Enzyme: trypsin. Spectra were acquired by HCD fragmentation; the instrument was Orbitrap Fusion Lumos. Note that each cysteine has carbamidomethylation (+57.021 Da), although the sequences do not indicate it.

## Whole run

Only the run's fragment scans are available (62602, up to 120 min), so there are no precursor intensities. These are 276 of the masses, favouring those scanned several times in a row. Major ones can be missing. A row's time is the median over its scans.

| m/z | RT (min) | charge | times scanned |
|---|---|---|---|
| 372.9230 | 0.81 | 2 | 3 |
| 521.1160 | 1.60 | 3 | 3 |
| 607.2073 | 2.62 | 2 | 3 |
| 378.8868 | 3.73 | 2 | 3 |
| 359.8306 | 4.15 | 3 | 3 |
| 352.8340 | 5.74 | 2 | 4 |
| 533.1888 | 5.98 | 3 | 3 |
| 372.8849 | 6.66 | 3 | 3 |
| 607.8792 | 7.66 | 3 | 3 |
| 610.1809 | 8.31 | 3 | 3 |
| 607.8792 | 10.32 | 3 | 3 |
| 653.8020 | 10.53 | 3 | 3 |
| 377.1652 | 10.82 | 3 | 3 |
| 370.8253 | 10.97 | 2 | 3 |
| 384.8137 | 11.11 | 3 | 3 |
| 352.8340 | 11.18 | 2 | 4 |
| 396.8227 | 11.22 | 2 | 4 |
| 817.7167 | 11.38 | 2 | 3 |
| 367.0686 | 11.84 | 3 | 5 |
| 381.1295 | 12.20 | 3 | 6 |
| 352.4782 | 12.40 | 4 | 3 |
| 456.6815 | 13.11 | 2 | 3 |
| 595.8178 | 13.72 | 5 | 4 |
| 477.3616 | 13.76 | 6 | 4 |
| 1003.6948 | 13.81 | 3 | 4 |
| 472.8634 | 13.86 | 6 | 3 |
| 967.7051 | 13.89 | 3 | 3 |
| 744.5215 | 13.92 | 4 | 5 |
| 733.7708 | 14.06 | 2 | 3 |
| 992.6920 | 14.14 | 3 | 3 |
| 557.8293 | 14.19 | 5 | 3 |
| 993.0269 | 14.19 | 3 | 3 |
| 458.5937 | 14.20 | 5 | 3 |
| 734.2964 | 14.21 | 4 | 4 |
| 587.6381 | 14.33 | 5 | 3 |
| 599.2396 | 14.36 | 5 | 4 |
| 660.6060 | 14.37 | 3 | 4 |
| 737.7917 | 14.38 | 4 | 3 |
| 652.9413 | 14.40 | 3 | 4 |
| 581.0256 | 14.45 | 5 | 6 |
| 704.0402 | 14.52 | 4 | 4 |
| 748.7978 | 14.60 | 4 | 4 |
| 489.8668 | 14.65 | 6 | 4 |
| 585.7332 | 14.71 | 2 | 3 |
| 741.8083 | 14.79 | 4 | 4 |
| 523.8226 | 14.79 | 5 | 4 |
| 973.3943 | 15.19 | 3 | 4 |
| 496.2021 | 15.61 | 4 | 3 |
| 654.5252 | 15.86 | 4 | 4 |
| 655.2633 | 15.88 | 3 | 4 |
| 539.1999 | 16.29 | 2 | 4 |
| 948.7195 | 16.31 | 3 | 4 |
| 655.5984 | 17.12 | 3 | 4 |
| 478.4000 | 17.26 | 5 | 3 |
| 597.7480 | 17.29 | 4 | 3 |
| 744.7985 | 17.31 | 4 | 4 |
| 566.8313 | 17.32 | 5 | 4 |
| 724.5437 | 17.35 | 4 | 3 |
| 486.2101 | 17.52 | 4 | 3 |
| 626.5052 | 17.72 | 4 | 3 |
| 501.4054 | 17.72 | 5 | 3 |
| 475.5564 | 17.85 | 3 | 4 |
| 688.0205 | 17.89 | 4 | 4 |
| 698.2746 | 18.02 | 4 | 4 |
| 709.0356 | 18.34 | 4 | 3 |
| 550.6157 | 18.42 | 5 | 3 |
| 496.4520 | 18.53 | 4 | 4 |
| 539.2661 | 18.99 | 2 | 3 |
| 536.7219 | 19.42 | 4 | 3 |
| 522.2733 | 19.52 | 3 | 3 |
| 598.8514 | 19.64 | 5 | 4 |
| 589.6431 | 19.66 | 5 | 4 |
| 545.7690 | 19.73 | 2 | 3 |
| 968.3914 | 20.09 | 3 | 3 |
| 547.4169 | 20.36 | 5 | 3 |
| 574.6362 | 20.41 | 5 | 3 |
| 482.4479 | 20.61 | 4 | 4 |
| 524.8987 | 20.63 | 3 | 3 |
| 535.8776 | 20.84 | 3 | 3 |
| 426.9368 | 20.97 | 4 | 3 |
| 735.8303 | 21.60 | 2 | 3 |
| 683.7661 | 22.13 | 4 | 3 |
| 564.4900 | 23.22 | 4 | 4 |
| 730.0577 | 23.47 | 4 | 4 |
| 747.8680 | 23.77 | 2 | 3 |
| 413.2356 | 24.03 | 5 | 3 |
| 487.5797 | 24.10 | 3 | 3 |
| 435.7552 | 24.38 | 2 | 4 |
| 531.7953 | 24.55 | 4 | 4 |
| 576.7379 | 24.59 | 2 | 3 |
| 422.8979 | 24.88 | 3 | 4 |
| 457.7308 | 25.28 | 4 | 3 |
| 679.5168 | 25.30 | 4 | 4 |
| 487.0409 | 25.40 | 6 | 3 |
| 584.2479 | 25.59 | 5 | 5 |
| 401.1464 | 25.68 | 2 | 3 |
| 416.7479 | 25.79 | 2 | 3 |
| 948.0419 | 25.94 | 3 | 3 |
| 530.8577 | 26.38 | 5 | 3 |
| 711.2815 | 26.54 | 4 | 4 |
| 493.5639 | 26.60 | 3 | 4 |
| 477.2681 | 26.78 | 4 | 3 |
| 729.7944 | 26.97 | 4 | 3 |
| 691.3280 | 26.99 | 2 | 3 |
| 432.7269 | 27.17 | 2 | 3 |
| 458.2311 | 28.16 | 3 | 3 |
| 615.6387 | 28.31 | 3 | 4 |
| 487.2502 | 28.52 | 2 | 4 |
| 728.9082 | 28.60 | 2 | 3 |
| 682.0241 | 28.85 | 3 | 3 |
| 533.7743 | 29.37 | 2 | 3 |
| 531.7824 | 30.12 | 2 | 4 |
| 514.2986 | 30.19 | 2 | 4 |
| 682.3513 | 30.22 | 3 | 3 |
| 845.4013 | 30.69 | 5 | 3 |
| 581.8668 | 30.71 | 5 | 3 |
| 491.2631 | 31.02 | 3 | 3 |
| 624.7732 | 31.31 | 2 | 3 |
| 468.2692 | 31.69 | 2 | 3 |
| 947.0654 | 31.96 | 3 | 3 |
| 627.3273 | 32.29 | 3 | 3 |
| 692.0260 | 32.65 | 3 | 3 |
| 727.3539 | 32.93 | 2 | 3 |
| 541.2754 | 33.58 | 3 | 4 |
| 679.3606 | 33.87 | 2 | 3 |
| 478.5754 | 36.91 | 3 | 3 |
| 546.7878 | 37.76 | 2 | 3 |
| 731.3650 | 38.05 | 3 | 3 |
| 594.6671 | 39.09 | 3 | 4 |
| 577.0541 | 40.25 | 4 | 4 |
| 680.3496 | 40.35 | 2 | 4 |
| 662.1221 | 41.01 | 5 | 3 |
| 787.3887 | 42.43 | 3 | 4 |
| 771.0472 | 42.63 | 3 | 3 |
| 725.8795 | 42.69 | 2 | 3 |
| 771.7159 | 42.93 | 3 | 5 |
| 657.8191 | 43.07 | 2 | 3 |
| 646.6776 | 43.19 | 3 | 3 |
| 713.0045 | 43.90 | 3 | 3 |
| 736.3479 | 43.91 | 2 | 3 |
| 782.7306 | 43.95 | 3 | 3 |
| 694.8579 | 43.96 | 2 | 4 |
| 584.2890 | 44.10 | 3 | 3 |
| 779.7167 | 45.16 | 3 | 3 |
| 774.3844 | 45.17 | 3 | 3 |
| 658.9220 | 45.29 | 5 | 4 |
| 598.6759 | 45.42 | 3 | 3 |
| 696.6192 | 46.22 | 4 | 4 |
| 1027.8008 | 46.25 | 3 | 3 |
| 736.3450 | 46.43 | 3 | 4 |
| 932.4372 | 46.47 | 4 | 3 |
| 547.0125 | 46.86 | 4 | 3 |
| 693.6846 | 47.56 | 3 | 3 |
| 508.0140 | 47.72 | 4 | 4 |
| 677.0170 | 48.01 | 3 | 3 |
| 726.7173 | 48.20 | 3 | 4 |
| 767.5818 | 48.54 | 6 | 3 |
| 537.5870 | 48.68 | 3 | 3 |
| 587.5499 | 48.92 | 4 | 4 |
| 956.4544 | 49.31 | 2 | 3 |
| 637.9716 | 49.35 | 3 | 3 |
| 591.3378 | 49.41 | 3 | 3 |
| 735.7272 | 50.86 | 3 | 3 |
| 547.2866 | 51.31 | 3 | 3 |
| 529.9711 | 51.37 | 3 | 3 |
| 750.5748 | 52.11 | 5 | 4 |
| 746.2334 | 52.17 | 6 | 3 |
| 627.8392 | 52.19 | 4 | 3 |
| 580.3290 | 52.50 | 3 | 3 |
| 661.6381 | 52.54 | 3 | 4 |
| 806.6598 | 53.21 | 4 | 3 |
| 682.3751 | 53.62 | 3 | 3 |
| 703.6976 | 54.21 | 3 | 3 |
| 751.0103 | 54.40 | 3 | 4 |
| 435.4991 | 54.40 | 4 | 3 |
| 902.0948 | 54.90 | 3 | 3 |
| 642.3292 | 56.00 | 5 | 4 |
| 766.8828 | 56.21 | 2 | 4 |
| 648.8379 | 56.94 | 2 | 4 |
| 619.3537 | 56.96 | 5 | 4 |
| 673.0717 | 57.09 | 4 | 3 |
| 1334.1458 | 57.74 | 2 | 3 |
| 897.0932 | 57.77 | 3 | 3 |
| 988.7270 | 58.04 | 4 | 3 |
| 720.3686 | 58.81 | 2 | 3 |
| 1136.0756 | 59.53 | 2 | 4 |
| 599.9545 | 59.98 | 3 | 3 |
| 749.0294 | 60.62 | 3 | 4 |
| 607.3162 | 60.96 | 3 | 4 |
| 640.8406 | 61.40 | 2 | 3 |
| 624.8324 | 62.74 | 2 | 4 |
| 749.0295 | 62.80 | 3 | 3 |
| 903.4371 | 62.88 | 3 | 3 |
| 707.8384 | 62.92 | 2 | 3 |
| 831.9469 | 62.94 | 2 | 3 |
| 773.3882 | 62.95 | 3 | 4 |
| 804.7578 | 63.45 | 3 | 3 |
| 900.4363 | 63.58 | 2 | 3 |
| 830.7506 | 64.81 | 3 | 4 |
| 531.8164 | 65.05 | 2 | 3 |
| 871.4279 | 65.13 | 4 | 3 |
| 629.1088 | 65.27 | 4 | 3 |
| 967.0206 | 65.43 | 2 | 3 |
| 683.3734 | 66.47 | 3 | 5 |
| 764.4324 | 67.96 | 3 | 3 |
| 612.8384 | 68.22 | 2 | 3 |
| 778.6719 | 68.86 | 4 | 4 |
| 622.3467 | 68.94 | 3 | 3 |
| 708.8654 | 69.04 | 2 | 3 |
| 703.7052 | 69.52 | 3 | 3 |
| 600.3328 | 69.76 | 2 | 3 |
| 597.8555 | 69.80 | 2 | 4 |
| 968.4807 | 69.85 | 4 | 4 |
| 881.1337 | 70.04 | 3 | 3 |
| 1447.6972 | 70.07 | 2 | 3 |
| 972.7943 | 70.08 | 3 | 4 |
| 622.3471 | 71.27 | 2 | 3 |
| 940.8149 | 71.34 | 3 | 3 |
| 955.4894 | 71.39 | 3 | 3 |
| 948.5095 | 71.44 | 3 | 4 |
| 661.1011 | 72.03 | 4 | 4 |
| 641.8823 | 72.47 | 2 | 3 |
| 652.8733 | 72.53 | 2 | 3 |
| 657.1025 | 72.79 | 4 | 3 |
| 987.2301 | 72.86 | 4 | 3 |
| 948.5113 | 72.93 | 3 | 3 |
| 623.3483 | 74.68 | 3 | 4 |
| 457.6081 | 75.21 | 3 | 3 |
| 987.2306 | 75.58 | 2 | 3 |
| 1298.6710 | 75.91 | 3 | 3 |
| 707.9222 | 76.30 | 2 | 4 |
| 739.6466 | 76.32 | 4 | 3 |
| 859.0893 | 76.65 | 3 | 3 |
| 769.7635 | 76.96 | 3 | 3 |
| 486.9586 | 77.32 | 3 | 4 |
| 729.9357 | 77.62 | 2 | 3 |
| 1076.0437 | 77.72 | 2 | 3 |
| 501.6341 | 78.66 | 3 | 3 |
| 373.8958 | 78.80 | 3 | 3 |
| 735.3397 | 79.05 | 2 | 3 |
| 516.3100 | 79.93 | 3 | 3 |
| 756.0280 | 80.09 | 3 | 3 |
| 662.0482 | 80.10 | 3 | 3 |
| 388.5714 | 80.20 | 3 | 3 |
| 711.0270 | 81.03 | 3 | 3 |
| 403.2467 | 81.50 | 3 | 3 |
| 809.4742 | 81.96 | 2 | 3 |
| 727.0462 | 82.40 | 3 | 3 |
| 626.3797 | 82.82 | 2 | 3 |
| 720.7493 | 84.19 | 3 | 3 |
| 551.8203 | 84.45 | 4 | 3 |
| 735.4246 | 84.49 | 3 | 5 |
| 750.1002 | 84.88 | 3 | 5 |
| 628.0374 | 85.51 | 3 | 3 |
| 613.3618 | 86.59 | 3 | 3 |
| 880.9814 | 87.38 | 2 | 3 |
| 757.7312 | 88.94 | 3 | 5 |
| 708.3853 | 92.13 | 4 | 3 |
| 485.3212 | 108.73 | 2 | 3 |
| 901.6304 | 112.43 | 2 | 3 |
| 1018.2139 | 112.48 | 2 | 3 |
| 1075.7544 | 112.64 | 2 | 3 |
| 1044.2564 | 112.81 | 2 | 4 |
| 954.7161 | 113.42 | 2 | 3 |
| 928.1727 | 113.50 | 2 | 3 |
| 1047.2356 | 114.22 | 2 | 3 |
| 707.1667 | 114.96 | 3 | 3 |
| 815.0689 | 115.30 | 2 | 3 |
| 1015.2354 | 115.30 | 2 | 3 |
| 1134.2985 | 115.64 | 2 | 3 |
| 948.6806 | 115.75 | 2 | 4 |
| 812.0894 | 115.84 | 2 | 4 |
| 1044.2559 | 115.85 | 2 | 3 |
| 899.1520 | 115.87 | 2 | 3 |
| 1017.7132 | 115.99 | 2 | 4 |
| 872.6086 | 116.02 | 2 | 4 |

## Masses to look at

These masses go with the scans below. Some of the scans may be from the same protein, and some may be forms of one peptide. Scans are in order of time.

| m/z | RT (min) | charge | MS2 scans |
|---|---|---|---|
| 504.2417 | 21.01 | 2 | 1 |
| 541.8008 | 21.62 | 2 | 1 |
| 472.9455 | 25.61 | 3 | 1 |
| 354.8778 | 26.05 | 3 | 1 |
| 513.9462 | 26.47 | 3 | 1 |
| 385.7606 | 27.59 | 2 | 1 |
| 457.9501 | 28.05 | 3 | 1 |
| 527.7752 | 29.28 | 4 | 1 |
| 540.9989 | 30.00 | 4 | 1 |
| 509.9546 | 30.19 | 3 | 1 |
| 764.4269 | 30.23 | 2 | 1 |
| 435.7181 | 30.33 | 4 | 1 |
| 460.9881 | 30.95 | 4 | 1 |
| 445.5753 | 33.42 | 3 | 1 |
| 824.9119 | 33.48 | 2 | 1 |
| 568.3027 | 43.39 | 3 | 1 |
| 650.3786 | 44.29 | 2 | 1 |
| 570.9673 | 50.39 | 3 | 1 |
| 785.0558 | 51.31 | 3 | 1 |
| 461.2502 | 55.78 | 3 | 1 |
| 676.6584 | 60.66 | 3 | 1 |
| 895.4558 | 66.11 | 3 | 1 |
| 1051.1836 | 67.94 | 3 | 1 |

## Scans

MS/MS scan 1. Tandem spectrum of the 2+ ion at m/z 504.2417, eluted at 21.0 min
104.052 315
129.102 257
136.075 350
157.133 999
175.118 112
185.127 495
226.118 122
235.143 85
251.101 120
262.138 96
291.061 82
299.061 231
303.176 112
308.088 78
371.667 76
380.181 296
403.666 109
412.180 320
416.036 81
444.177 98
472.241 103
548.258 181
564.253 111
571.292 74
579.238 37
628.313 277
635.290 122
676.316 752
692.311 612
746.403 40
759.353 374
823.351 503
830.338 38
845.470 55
Sequence: ALMGSNMQR [80%] or something unlisted [20%]
Ion assignments:
* 104.052 = imm(M)
* 157.133 = a2
* 175.118 = y1
* 185.127 = b2
* 303.176 = y2
* 403.666 = y7-NH3++
* 412.180 = y7++
* 548.258 = y4
* 635.290 = y5
* 692.311 = y6
* 823.351 = y7

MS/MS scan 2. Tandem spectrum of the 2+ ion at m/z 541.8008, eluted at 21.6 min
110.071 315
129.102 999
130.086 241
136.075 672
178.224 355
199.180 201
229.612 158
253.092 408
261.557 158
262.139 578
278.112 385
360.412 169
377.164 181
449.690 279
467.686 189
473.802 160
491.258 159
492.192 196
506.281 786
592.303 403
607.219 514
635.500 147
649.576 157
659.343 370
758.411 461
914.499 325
Sequence: APGVVNEQLR [85%] or something unlisted [15%]
Ion assignments:
* 506.281 = y9++
* 659.343 = y5
* 758.411 = y6
* 914.499 = y8

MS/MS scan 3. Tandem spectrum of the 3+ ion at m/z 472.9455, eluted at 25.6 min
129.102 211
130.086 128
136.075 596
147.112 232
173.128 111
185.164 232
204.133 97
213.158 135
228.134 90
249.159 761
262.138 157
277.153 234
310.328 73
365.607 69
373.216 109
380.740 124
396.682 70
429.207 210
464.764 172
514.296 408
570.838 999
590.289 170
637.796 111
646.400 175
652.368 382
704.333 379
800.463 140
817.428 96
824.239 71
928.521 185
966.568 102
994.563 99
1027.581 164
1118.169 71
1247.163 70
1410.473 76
Sequence: LYIVQARPETVK [99%]
Ion assignments:
* 129.102 = y1-H2O
* 130.086 = y1-NH3
* 136.075 = imm(Y)
* 147.112 = y1
* 185.164 = int IV-CO
* 213.158 = int IV
* 228.134 = int VQ
* 249.159 = a2
* 277.153 = b2
* 464.764 = y8++
* 514.296 = y9++
* 570.838 = y10++
* 652.368 = y11++
* 800.463 = y7
* 928.521 = y8
* 1027.581 = y9

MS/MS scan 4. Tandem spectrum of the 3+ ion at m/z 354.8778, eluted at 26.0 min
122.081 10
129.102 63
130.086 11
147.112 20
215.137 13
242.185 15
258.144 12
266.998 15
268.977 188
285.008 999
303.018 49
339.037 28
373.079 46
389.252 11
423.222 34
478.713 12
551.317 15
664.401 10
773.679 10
Sequence: IEGVIKFEK [90%]
Ion assignments:
* 129.102 = y1-H2O
* 130.086 = y1-NH3
* 147.112 = y1
* 215.137 = a2
* 258.144 = y2-H2O
* 423.222 = y3
* 551.317 = y4
* 664.401 = y5

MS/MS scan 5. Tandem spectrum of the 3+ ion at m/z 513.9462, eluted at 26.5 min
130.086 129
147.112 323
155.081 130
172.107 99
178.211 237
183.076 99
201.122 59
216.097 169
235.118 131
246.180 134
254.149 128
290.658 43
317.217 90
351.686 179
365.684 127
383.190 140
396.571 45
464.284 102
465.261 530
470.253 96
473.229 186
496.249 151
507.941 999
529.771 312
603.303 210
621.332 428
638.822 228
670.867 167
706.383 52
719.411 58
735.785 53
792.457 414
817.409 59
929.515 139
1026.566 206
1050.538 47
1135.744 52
Sequence: QAVTNPHNTLFAVK [99%]
Ion assignments:
* 130.086 = y1-NH3
* 147.112 = y1
* 172.107 = a2
* 183.076 = b2-NH3
* 201.122 = int VT
* 216.097 = int TN
* 235.118 = int PH
* 246.180 = y2
* 317.217 = y3
* 365.684 = b7-H2O++
* 383.190 = b4-NH3
* 464.284 = y4
* 465.261 = y8++
* 473.229 = b9-H2O++
* 496.249 = b5-H2O
* 507.941 = prec-H2O+++
* 529.771 = b10-H2O++
* 603.303 = b11-H2O++
* 621.332 = y11++
* 638.822 = b12-H2O++
* 670.867 = y12++
* 706.383 = y13++
* 792.457 = y7
* 929.515 = y8
* 1026.566 = y9

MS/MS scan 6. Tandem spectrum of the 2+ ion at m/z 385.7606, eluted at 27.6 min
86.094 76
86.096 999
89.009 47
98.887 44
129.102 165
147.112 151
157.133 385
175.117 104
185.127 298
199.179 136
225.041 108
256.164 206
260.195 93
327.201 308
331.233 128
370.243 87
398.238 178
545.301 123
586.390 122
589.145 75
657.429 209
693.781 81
Sequence: IAAAIALK [95%]
Ion assignments:
* 86.096 = imm(L/I)
* 129.102 = y1-H2O
* 147.112 = y1
* 157.133 = a2
* 185.127 = b2
* 256.164 = b3
* 260.195 = y2
* 327.201 = b4
* 331.233 = y3
* 586.390 = y6
* 657.429 = y7

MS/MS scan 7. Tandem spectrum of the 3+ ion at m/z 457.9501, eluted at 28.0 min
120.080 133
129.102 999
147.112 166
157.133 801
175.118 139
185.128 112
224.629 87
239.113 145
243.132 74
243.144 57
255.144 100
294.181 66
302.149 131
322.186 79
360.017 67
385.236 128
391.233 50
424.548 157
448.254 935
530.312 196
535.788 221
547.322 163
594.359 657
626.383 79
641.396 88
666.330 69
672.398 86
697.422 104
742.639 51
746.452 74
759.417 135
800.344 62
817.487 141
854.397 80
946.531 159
Sequence: AIKIEAAKVPGFK [99%]
Ion assignments:
* 120.080 = imm(F)
* 129.102 = y1-H2O
* 147.112 = y1
* 157.133 = a2
* 185.128 = b2
* 224.629 = y4++
* 243.132 = int IE
* 294.181 = y2
* 302.149 = int PGF
* 448.254 = y4
* 530.312 = y10++
* 547.322 = y5
* 594.359 = y11++
* 626.383 = b6
* 697.422 = b7
* 746.452 = y7
* 817.487 = y8
* 946.531 = y9

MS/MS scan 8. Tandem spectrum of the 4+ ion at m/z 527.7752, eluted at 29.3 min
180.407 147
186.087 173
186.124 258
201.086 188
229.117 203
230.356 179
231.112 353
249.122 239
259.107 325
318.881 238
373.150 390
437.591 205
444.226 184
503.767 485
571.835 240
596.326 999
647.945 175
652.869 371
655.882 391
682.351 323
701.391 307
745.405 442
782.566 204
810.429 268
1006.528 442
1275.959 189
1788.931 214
Sequence: EFNVEANIGKPQVSYREK [90%]
Ion assignments:
* 186.087 = int AN
* 186.124 = int GK
* 201.086 = int EA
* 229.117 = int VE
* 249.122 = a2
* 259.107 = b2-H2O
* 373.150 = b3-H2O
* 503.767 = y8++
* 596.326 = y10++
* 652.869 = y11++
* 682.351 = y5
* 745.405 = y13++
* 1006.528 = y8

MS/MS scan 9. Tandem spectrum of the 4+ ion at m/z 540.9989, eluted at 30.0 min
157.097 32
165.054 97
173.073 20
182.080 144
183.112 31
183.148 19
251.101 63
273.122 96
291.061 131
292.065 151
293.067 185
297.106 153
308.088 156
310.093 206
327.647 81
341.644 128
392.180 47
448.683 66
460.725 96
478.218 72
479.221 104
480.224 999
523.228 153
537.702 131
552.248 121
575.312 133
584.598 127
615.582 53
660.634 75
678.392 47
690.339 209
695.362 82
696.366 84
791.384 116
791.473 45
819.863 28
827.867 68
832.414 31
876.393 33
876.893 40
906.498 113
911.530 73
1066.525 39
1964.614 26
Sequence: GRGGGHCMTCPIVRDPIDY [90%]
Ion assignments:
* 182.080 = y1
* 297.106 = y2
* 341.644 = b7++
* 392.180 = y3-H2O
* 448.683 = b9-H2O++
* 537.702 = b10++
* 552.248 = b15+++
* 584.598 = b16+++
* 660.634 = b18+++
* 678.392 = int PIVRDP
* 827.867 = b15++
* 876.393 = b16++
* 876.893 = b16++ iso1

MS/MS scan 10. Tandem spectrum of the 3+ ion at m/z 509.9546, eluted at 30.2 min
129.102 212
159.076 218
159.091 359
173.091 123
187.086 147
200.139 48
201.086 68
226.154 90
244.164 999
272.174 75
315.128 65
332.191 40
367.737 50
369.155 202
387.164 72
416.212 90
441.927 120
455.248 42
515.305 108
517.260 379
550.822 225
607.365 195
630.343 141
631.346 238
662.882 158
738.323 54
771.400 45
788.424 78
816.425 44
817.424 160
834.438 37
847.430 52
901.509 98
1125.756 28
Sequence: GDAALAKGSDLLGIAR [90%]
Ion assignments:
* 315.128 = b4
* 515.305 = y10++
* 550.822 = y11++
* 607.365 = y12++
* 771.400 = b9
* 901.509 = y9
Likely also present: EAWLTGDPK (2+), giving b2 201.086, y2 244.164, b3 387.164, y4 416.212, y5 517.260, y6 630.343, y7 816.425

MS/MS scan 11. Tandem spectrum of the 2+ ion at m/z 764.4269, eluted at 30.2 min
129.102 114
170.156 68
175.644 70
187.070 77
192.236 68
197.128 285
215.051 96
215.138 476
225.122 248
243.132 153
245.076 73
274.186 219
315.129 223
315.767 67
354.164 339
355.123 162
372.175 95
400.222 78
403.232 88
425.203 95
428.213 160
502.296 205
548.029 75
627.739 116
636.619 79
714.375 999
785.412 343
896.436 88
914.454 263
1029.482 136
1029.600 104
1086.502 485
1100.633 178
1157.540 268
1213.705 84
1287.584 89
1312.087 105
Sequence: GDAALAKGSDLLGIAR [60%] or something unlisted [40%]
Ion assignments:
* 315.129 = b4
* 428.213 = b5
* 1029.600 = y10
* 1100.633 = y11
* 1213.705 = y12
Likely also present: EIEAGDEAPDVEVR (2+), giving b2 243.132, y2 274.186, b3 372.175, y4 502.296, y6 714.375, y7 785.412, y8 914.454, y9 1029.482, y10 1086.502, y11 1157.540

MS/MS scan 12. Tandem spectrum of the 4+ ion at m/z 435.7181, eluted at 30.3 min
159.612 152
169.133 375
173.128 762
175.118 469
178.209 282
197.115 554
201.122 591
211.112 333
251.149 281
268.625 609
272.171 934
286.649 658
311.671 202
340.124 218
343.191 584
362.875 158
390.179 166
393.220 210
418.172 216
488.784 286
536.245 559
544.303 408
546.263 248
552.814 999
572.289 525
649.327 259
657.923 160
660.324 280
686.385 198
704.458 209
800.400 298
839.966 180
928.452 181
Sequence: PVSHDLYQDLHYPR [99%]
Ion assignments:
* 169.133 = a2
* 175.118 = y1
* 211.112 = b4++
* 251.149 = int LH
* 268.625 = b5++
* 272.171 = y2
* 286.649 = y4++
* 340.124 = int SHD
* 343.191 = y5++
* 536.245 = b5
* 546.263 = y8++
* 572.289 = y4
* 649.327 = b6
* 660.324 = y10++
* 800.400 = y6
* 928.452 = y7

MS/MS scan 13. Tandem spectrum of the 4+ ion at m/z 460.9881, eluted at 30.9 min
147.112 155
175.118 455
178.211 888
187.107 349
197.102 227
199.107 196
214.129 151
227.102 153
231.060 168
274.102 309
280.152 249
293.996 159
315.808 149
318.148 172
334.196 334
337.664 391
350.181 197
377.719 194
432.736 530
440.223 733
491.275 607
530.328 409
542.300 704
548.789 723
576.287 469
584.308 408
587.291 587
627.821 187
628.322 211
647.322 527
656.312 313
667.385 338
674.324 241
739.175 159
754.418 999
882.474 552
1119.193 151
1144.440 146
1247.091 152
Sequence: no confident match

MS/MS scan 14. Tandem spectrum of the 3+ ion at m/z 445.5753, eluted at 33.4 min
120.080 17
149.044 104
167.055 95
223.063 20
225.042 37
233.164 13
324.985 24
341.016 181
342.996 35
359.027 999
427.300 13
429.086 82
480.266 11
Sequence: FLDPYEVAKPR [60%] or something unlisted [40%]
Ion assignments:
* 120.080 = imm(F)
* 233.164 = a2
* 480.266 = y8++

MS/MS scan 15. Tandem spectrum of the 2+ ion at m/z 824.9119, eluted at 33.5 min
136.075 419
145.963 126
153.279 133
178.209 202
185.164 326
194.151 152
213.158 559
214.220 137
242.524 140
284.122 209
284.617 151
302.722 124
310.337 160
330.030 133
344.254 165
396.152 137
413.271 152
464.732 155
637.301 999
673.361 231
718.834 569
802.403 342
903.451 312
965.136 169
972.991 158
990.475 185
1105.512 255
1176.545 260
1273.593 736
Sequence: VLYPADSTEAGQELR [99%]
Ion assignments:
* 136.075 = imm(Y)
* 185.164 = a2
* 213.158 = b2
* 284.122 = int PAD
* 637.301 = y12++
* 673.361 = y6
* 718.834 = y13++
* 802.403 = y7
* 903.451 = y8
* 990.475 = y9
* 1105.512 = y10
* 1176.545 = y11
* 1273.593 = y12

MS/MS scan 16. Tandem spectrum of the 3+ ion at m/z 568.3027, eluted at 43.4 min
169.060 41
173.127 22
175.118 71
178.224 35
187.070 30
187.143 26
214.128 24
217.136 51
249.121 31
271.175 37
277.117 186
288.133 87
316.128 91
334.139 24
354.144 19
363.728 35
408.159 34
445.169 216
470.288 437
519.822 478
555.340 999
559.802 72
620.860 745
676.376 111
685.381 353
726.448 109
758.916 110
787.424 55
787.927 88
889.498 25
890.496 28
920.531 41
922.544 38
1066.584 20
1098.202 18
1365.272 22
Sequence: EGFEMAVGRPEVIIR [99%]
Ion assignments:
* 169.060 = b2-H2O
* 175.118 = y1
* 187.070 = b2
* 214.128 = int GR
* 249.121 = int FE-CO
* 271.175 = y2-NH3
* 277.117 = int FE
* 316.128 = b3-H2O
* 334.139 = b3
* 363.728 = y6++
* 408.159 = int FEM
* 445.169 = b4-H2O
* 470.288 = y8++
* 519.822 = y9++
* 555.340 = y10++
* 620.860 = y11++
* 676.376 = y12-H2O++
* 685.381 = y12++
* 726.448 = y6
* 758.916 = y13++
* 787.424 = y14++
* 787.927 = y14++ iso1
* 922.544 = y8-NH3

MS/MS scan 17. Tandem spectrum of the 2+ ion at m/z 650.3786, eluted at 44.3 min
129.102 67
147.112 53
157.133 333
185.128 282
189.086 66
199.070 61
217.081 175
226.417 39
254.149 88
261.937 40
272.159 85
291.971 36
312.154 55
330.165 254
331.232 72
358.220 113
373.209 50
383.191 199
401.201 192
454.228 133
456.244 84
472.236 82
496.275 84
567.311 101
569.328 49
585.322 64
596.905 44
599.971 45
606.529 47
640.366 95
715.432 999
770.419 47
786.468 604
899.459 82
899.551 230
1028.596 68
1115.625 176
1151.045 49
Sequence: ALSELAPSSLALK [99%]
Ion assignments:
* 129.102 = y1-H2O
* 147.112 = y1
* 157.133 = a2
* 185.128 = b2
* 189.086 = int SE-CO
* 199.070 = int SE-H2O
* 217.081 = int SE
* 254.149 = b3-H2O
* 272.159 = b3
* 312.154 = int LSE-H2O
* 330.165 = int LSE
* 331.232 = y3
* 358.220 = y7++
* 373.209 = a4
* 383.191 = b4-H2O
* 401.201 = b4
* 456.244 = int PSSLA
* 496.275 = b5-H2O
* 567.311 = b6-H2O
* 569.328 = int PSSLAL
* 585.322 = b6
* 715.432 = y7
* 786.468 = y8
* 899.551 = y9
* 1028.596 = y10
* 1115.625 = y11

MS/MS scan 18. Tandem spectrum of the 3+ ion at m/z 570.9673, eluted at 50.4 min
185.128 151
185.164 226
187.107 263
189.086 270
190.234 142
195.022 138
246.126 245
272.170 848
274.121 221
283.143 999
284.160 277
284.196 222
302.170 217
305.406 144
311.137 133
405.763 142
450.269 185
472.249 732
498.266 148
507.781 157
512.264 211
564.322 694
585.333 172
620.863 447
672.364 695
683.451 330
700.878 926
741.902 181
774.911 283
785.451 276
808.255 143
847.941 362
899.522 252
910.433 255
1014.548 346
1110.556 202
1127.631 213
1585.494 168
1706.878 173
Sequence: YFCLLDSEGKLLPR [99%]
Ion assignments:
* 246.126 = int CL-CO
* 272.170 = y2
* 274.121 = int CL
* 283.143 = a2
* 311.137 = b2
* 450.269 = y8++
* 507.781 = y9++
* 564.322 = y10++
* 620.863 = y11++
* 683.451 = y6
* 700.878 = y12++
* 899.522 = y8
* 1014.548 = y9
* 1127.631 = y10
Likely also present: STIVAIPDAKHDVFLSLAEPR (4+), giving b2 189.086, b3 302.170, y4 472.249, y5 585.333, y6 672.364, y7 785.451

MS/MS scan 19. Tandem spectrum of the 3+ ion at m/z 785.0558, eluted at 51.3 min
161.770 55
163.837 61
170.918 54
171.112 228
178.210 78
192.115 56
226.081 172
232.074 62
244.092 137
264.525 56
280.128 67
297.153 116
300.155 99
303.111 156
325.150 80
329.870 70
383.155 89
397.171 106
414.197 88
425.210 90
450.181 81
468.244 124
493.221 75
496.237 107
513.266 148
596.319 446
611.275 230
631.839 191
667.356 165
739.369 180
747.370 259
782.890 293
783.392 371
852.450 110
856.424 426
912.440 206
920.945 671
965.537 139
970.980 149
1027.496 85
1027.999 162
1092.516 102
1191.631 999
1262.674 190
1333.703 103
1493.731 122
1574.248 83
Sequence: GIENVEFACAAPE(+14.02)VLKGEYSR [50%] or something unlisted [50%]
Ion assignments:
* 171.112 = b2
* 226.081 = int EN-H2O
* 232.074 = int AC
* 244.092 = int EN
* 300.155 = b3
* 303.111 = int ACA
* 397.171 = b4-NH3
* 414.197 = b4
* 425.210 = y3
* 450.181 = int FACA
* 496.237 = b5-NH3
* 513.266 = b5
* 596.319 = y10++
* 611.275 = y5
* 631.839 = y11++
* 667.356 = y12++
* 739.369 = y6
* 747.370 = y13++
* 782.890 = y14++
* 783.392 = y14++ iso1
* 852.450 = y7
* 856.424 = y15++
* 920.945 = y16++
* 1027.496 = y18++
* 1027.999 = y18++ iso1
* 1191.631 = y10
* 1262.674 = y11
* 1333.703 = y12
* 1493.731 = y13

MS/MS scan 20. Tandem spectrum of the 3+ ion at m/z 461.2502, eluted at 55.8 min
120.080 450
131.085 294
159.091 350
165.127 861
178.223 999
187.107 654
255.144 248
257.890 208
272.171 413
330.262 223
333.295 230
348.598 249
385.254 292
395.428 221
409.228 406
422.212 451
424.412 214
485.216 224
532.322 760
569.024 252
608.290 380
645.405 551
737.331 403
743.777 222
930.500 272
Sequence: HGAGVWELFIPR [99%]
Ion assignments:
* 120.080 = imm(F)
* 159.091 = imm(W)
* 255.144 = y2-NH3
* 272.171 = y2
* 385.254 = y3
* 422.212 = b5
* 532.322 = y4
* 608.290 = b6
* 645.405 = y5
* 737.331 = b7

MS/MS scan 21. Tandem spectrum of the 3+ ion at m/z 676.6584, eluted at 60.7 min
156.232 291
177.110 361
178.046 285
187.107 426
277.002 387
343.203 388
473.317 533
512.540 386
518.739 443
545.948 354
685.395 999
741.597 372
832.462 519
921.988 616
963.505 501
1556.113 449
Sequence: CEEDVLTFAMFPDIGRK [90%]
Ion assignments:
* 343.203 = y6++
* 473.317 = y4
* 685.395 = y6
* 832.462 = y7
* 963.505 = y8

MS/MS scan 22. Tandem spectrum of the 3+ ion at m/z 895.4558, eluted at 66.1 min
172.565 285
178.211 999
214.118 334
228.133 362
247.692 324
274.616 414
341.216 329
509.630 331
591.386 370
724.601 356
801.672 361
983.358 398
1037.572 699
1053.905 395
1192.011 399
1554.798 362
Sequence: unidentified

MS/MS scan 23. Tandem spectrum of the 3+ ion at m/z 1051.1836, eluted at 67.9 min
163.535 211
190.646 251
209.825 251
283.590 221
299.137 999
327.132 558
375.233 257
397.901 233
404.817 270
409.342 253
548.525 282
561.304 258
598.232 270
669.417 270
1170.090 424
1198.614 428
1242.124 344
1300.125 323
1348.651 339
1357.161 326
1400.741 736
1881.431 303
Sequence: YYINDSGTGNTLDLSHPCVLQLVTDSLR [60%] or something unlisted [40%]
Ion assignments:
* 299.137 = a2
* 327.132 = b2
* 375.233 = y3
* 1170.090 = y21++
* 1198.614 = y22++
* 1242.124 = y23++
* 1400.741 = y12

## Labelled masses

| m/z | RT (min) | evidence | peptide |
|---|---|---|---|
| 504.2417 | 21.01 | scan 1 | ALMGSNMQR (uncertain) |
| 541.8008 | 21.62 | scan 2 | APGVVNEQLR |
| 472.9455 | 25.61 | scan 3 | LYIVQARPETVK |
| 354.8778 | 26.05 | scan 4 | IEGVIKFEK |
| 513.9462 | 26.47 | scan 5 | QAVTNPHNTLFAVK |
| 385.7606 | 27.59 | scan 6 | IAAAIALK |
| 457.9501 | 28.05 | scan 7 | AIKIEAAKVPGFK |
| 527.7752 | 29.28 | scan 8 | EFNVEANIGKPQVSYREK |
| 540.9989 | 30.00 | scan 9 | GRGGGHCMTCPIVRDPIDY |
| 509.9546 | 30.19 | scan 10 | GDAALAKGSDLLGIAR |
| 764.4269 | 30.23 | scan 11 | GDAALAKGSDLLGIAR (uncertain) |
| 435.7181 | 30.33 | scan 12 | PVSHDLYQDLHYPR |
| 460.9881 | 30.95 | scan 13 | no label |
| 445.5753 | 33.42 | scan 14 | FLDPYEVAKPR (uncertain) |
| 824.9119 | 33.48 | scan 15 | VLYPADSTEAGQELR |
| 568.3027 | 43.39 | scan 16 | EGFEMAVGRPEVIIR |
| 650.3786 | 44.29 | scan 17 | ALSELAPSSLALK |
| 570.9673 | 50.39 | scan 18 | YFCLLDSEGKLLPR |
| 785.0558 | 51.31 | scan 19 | GIENVEFACAAPE(+14.02)VLKGEYSR (only a guess) |
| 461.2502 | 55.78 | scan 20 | HGAGVWELFIPR |
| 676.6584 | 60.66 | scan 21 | CEEDVLTFAMFPDIGRK |
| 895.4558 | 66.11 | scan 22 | no label |
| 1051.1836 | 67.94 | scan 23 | YYINDSGTGNTLDLSHPCVLQLVTDSLR (uncertain) |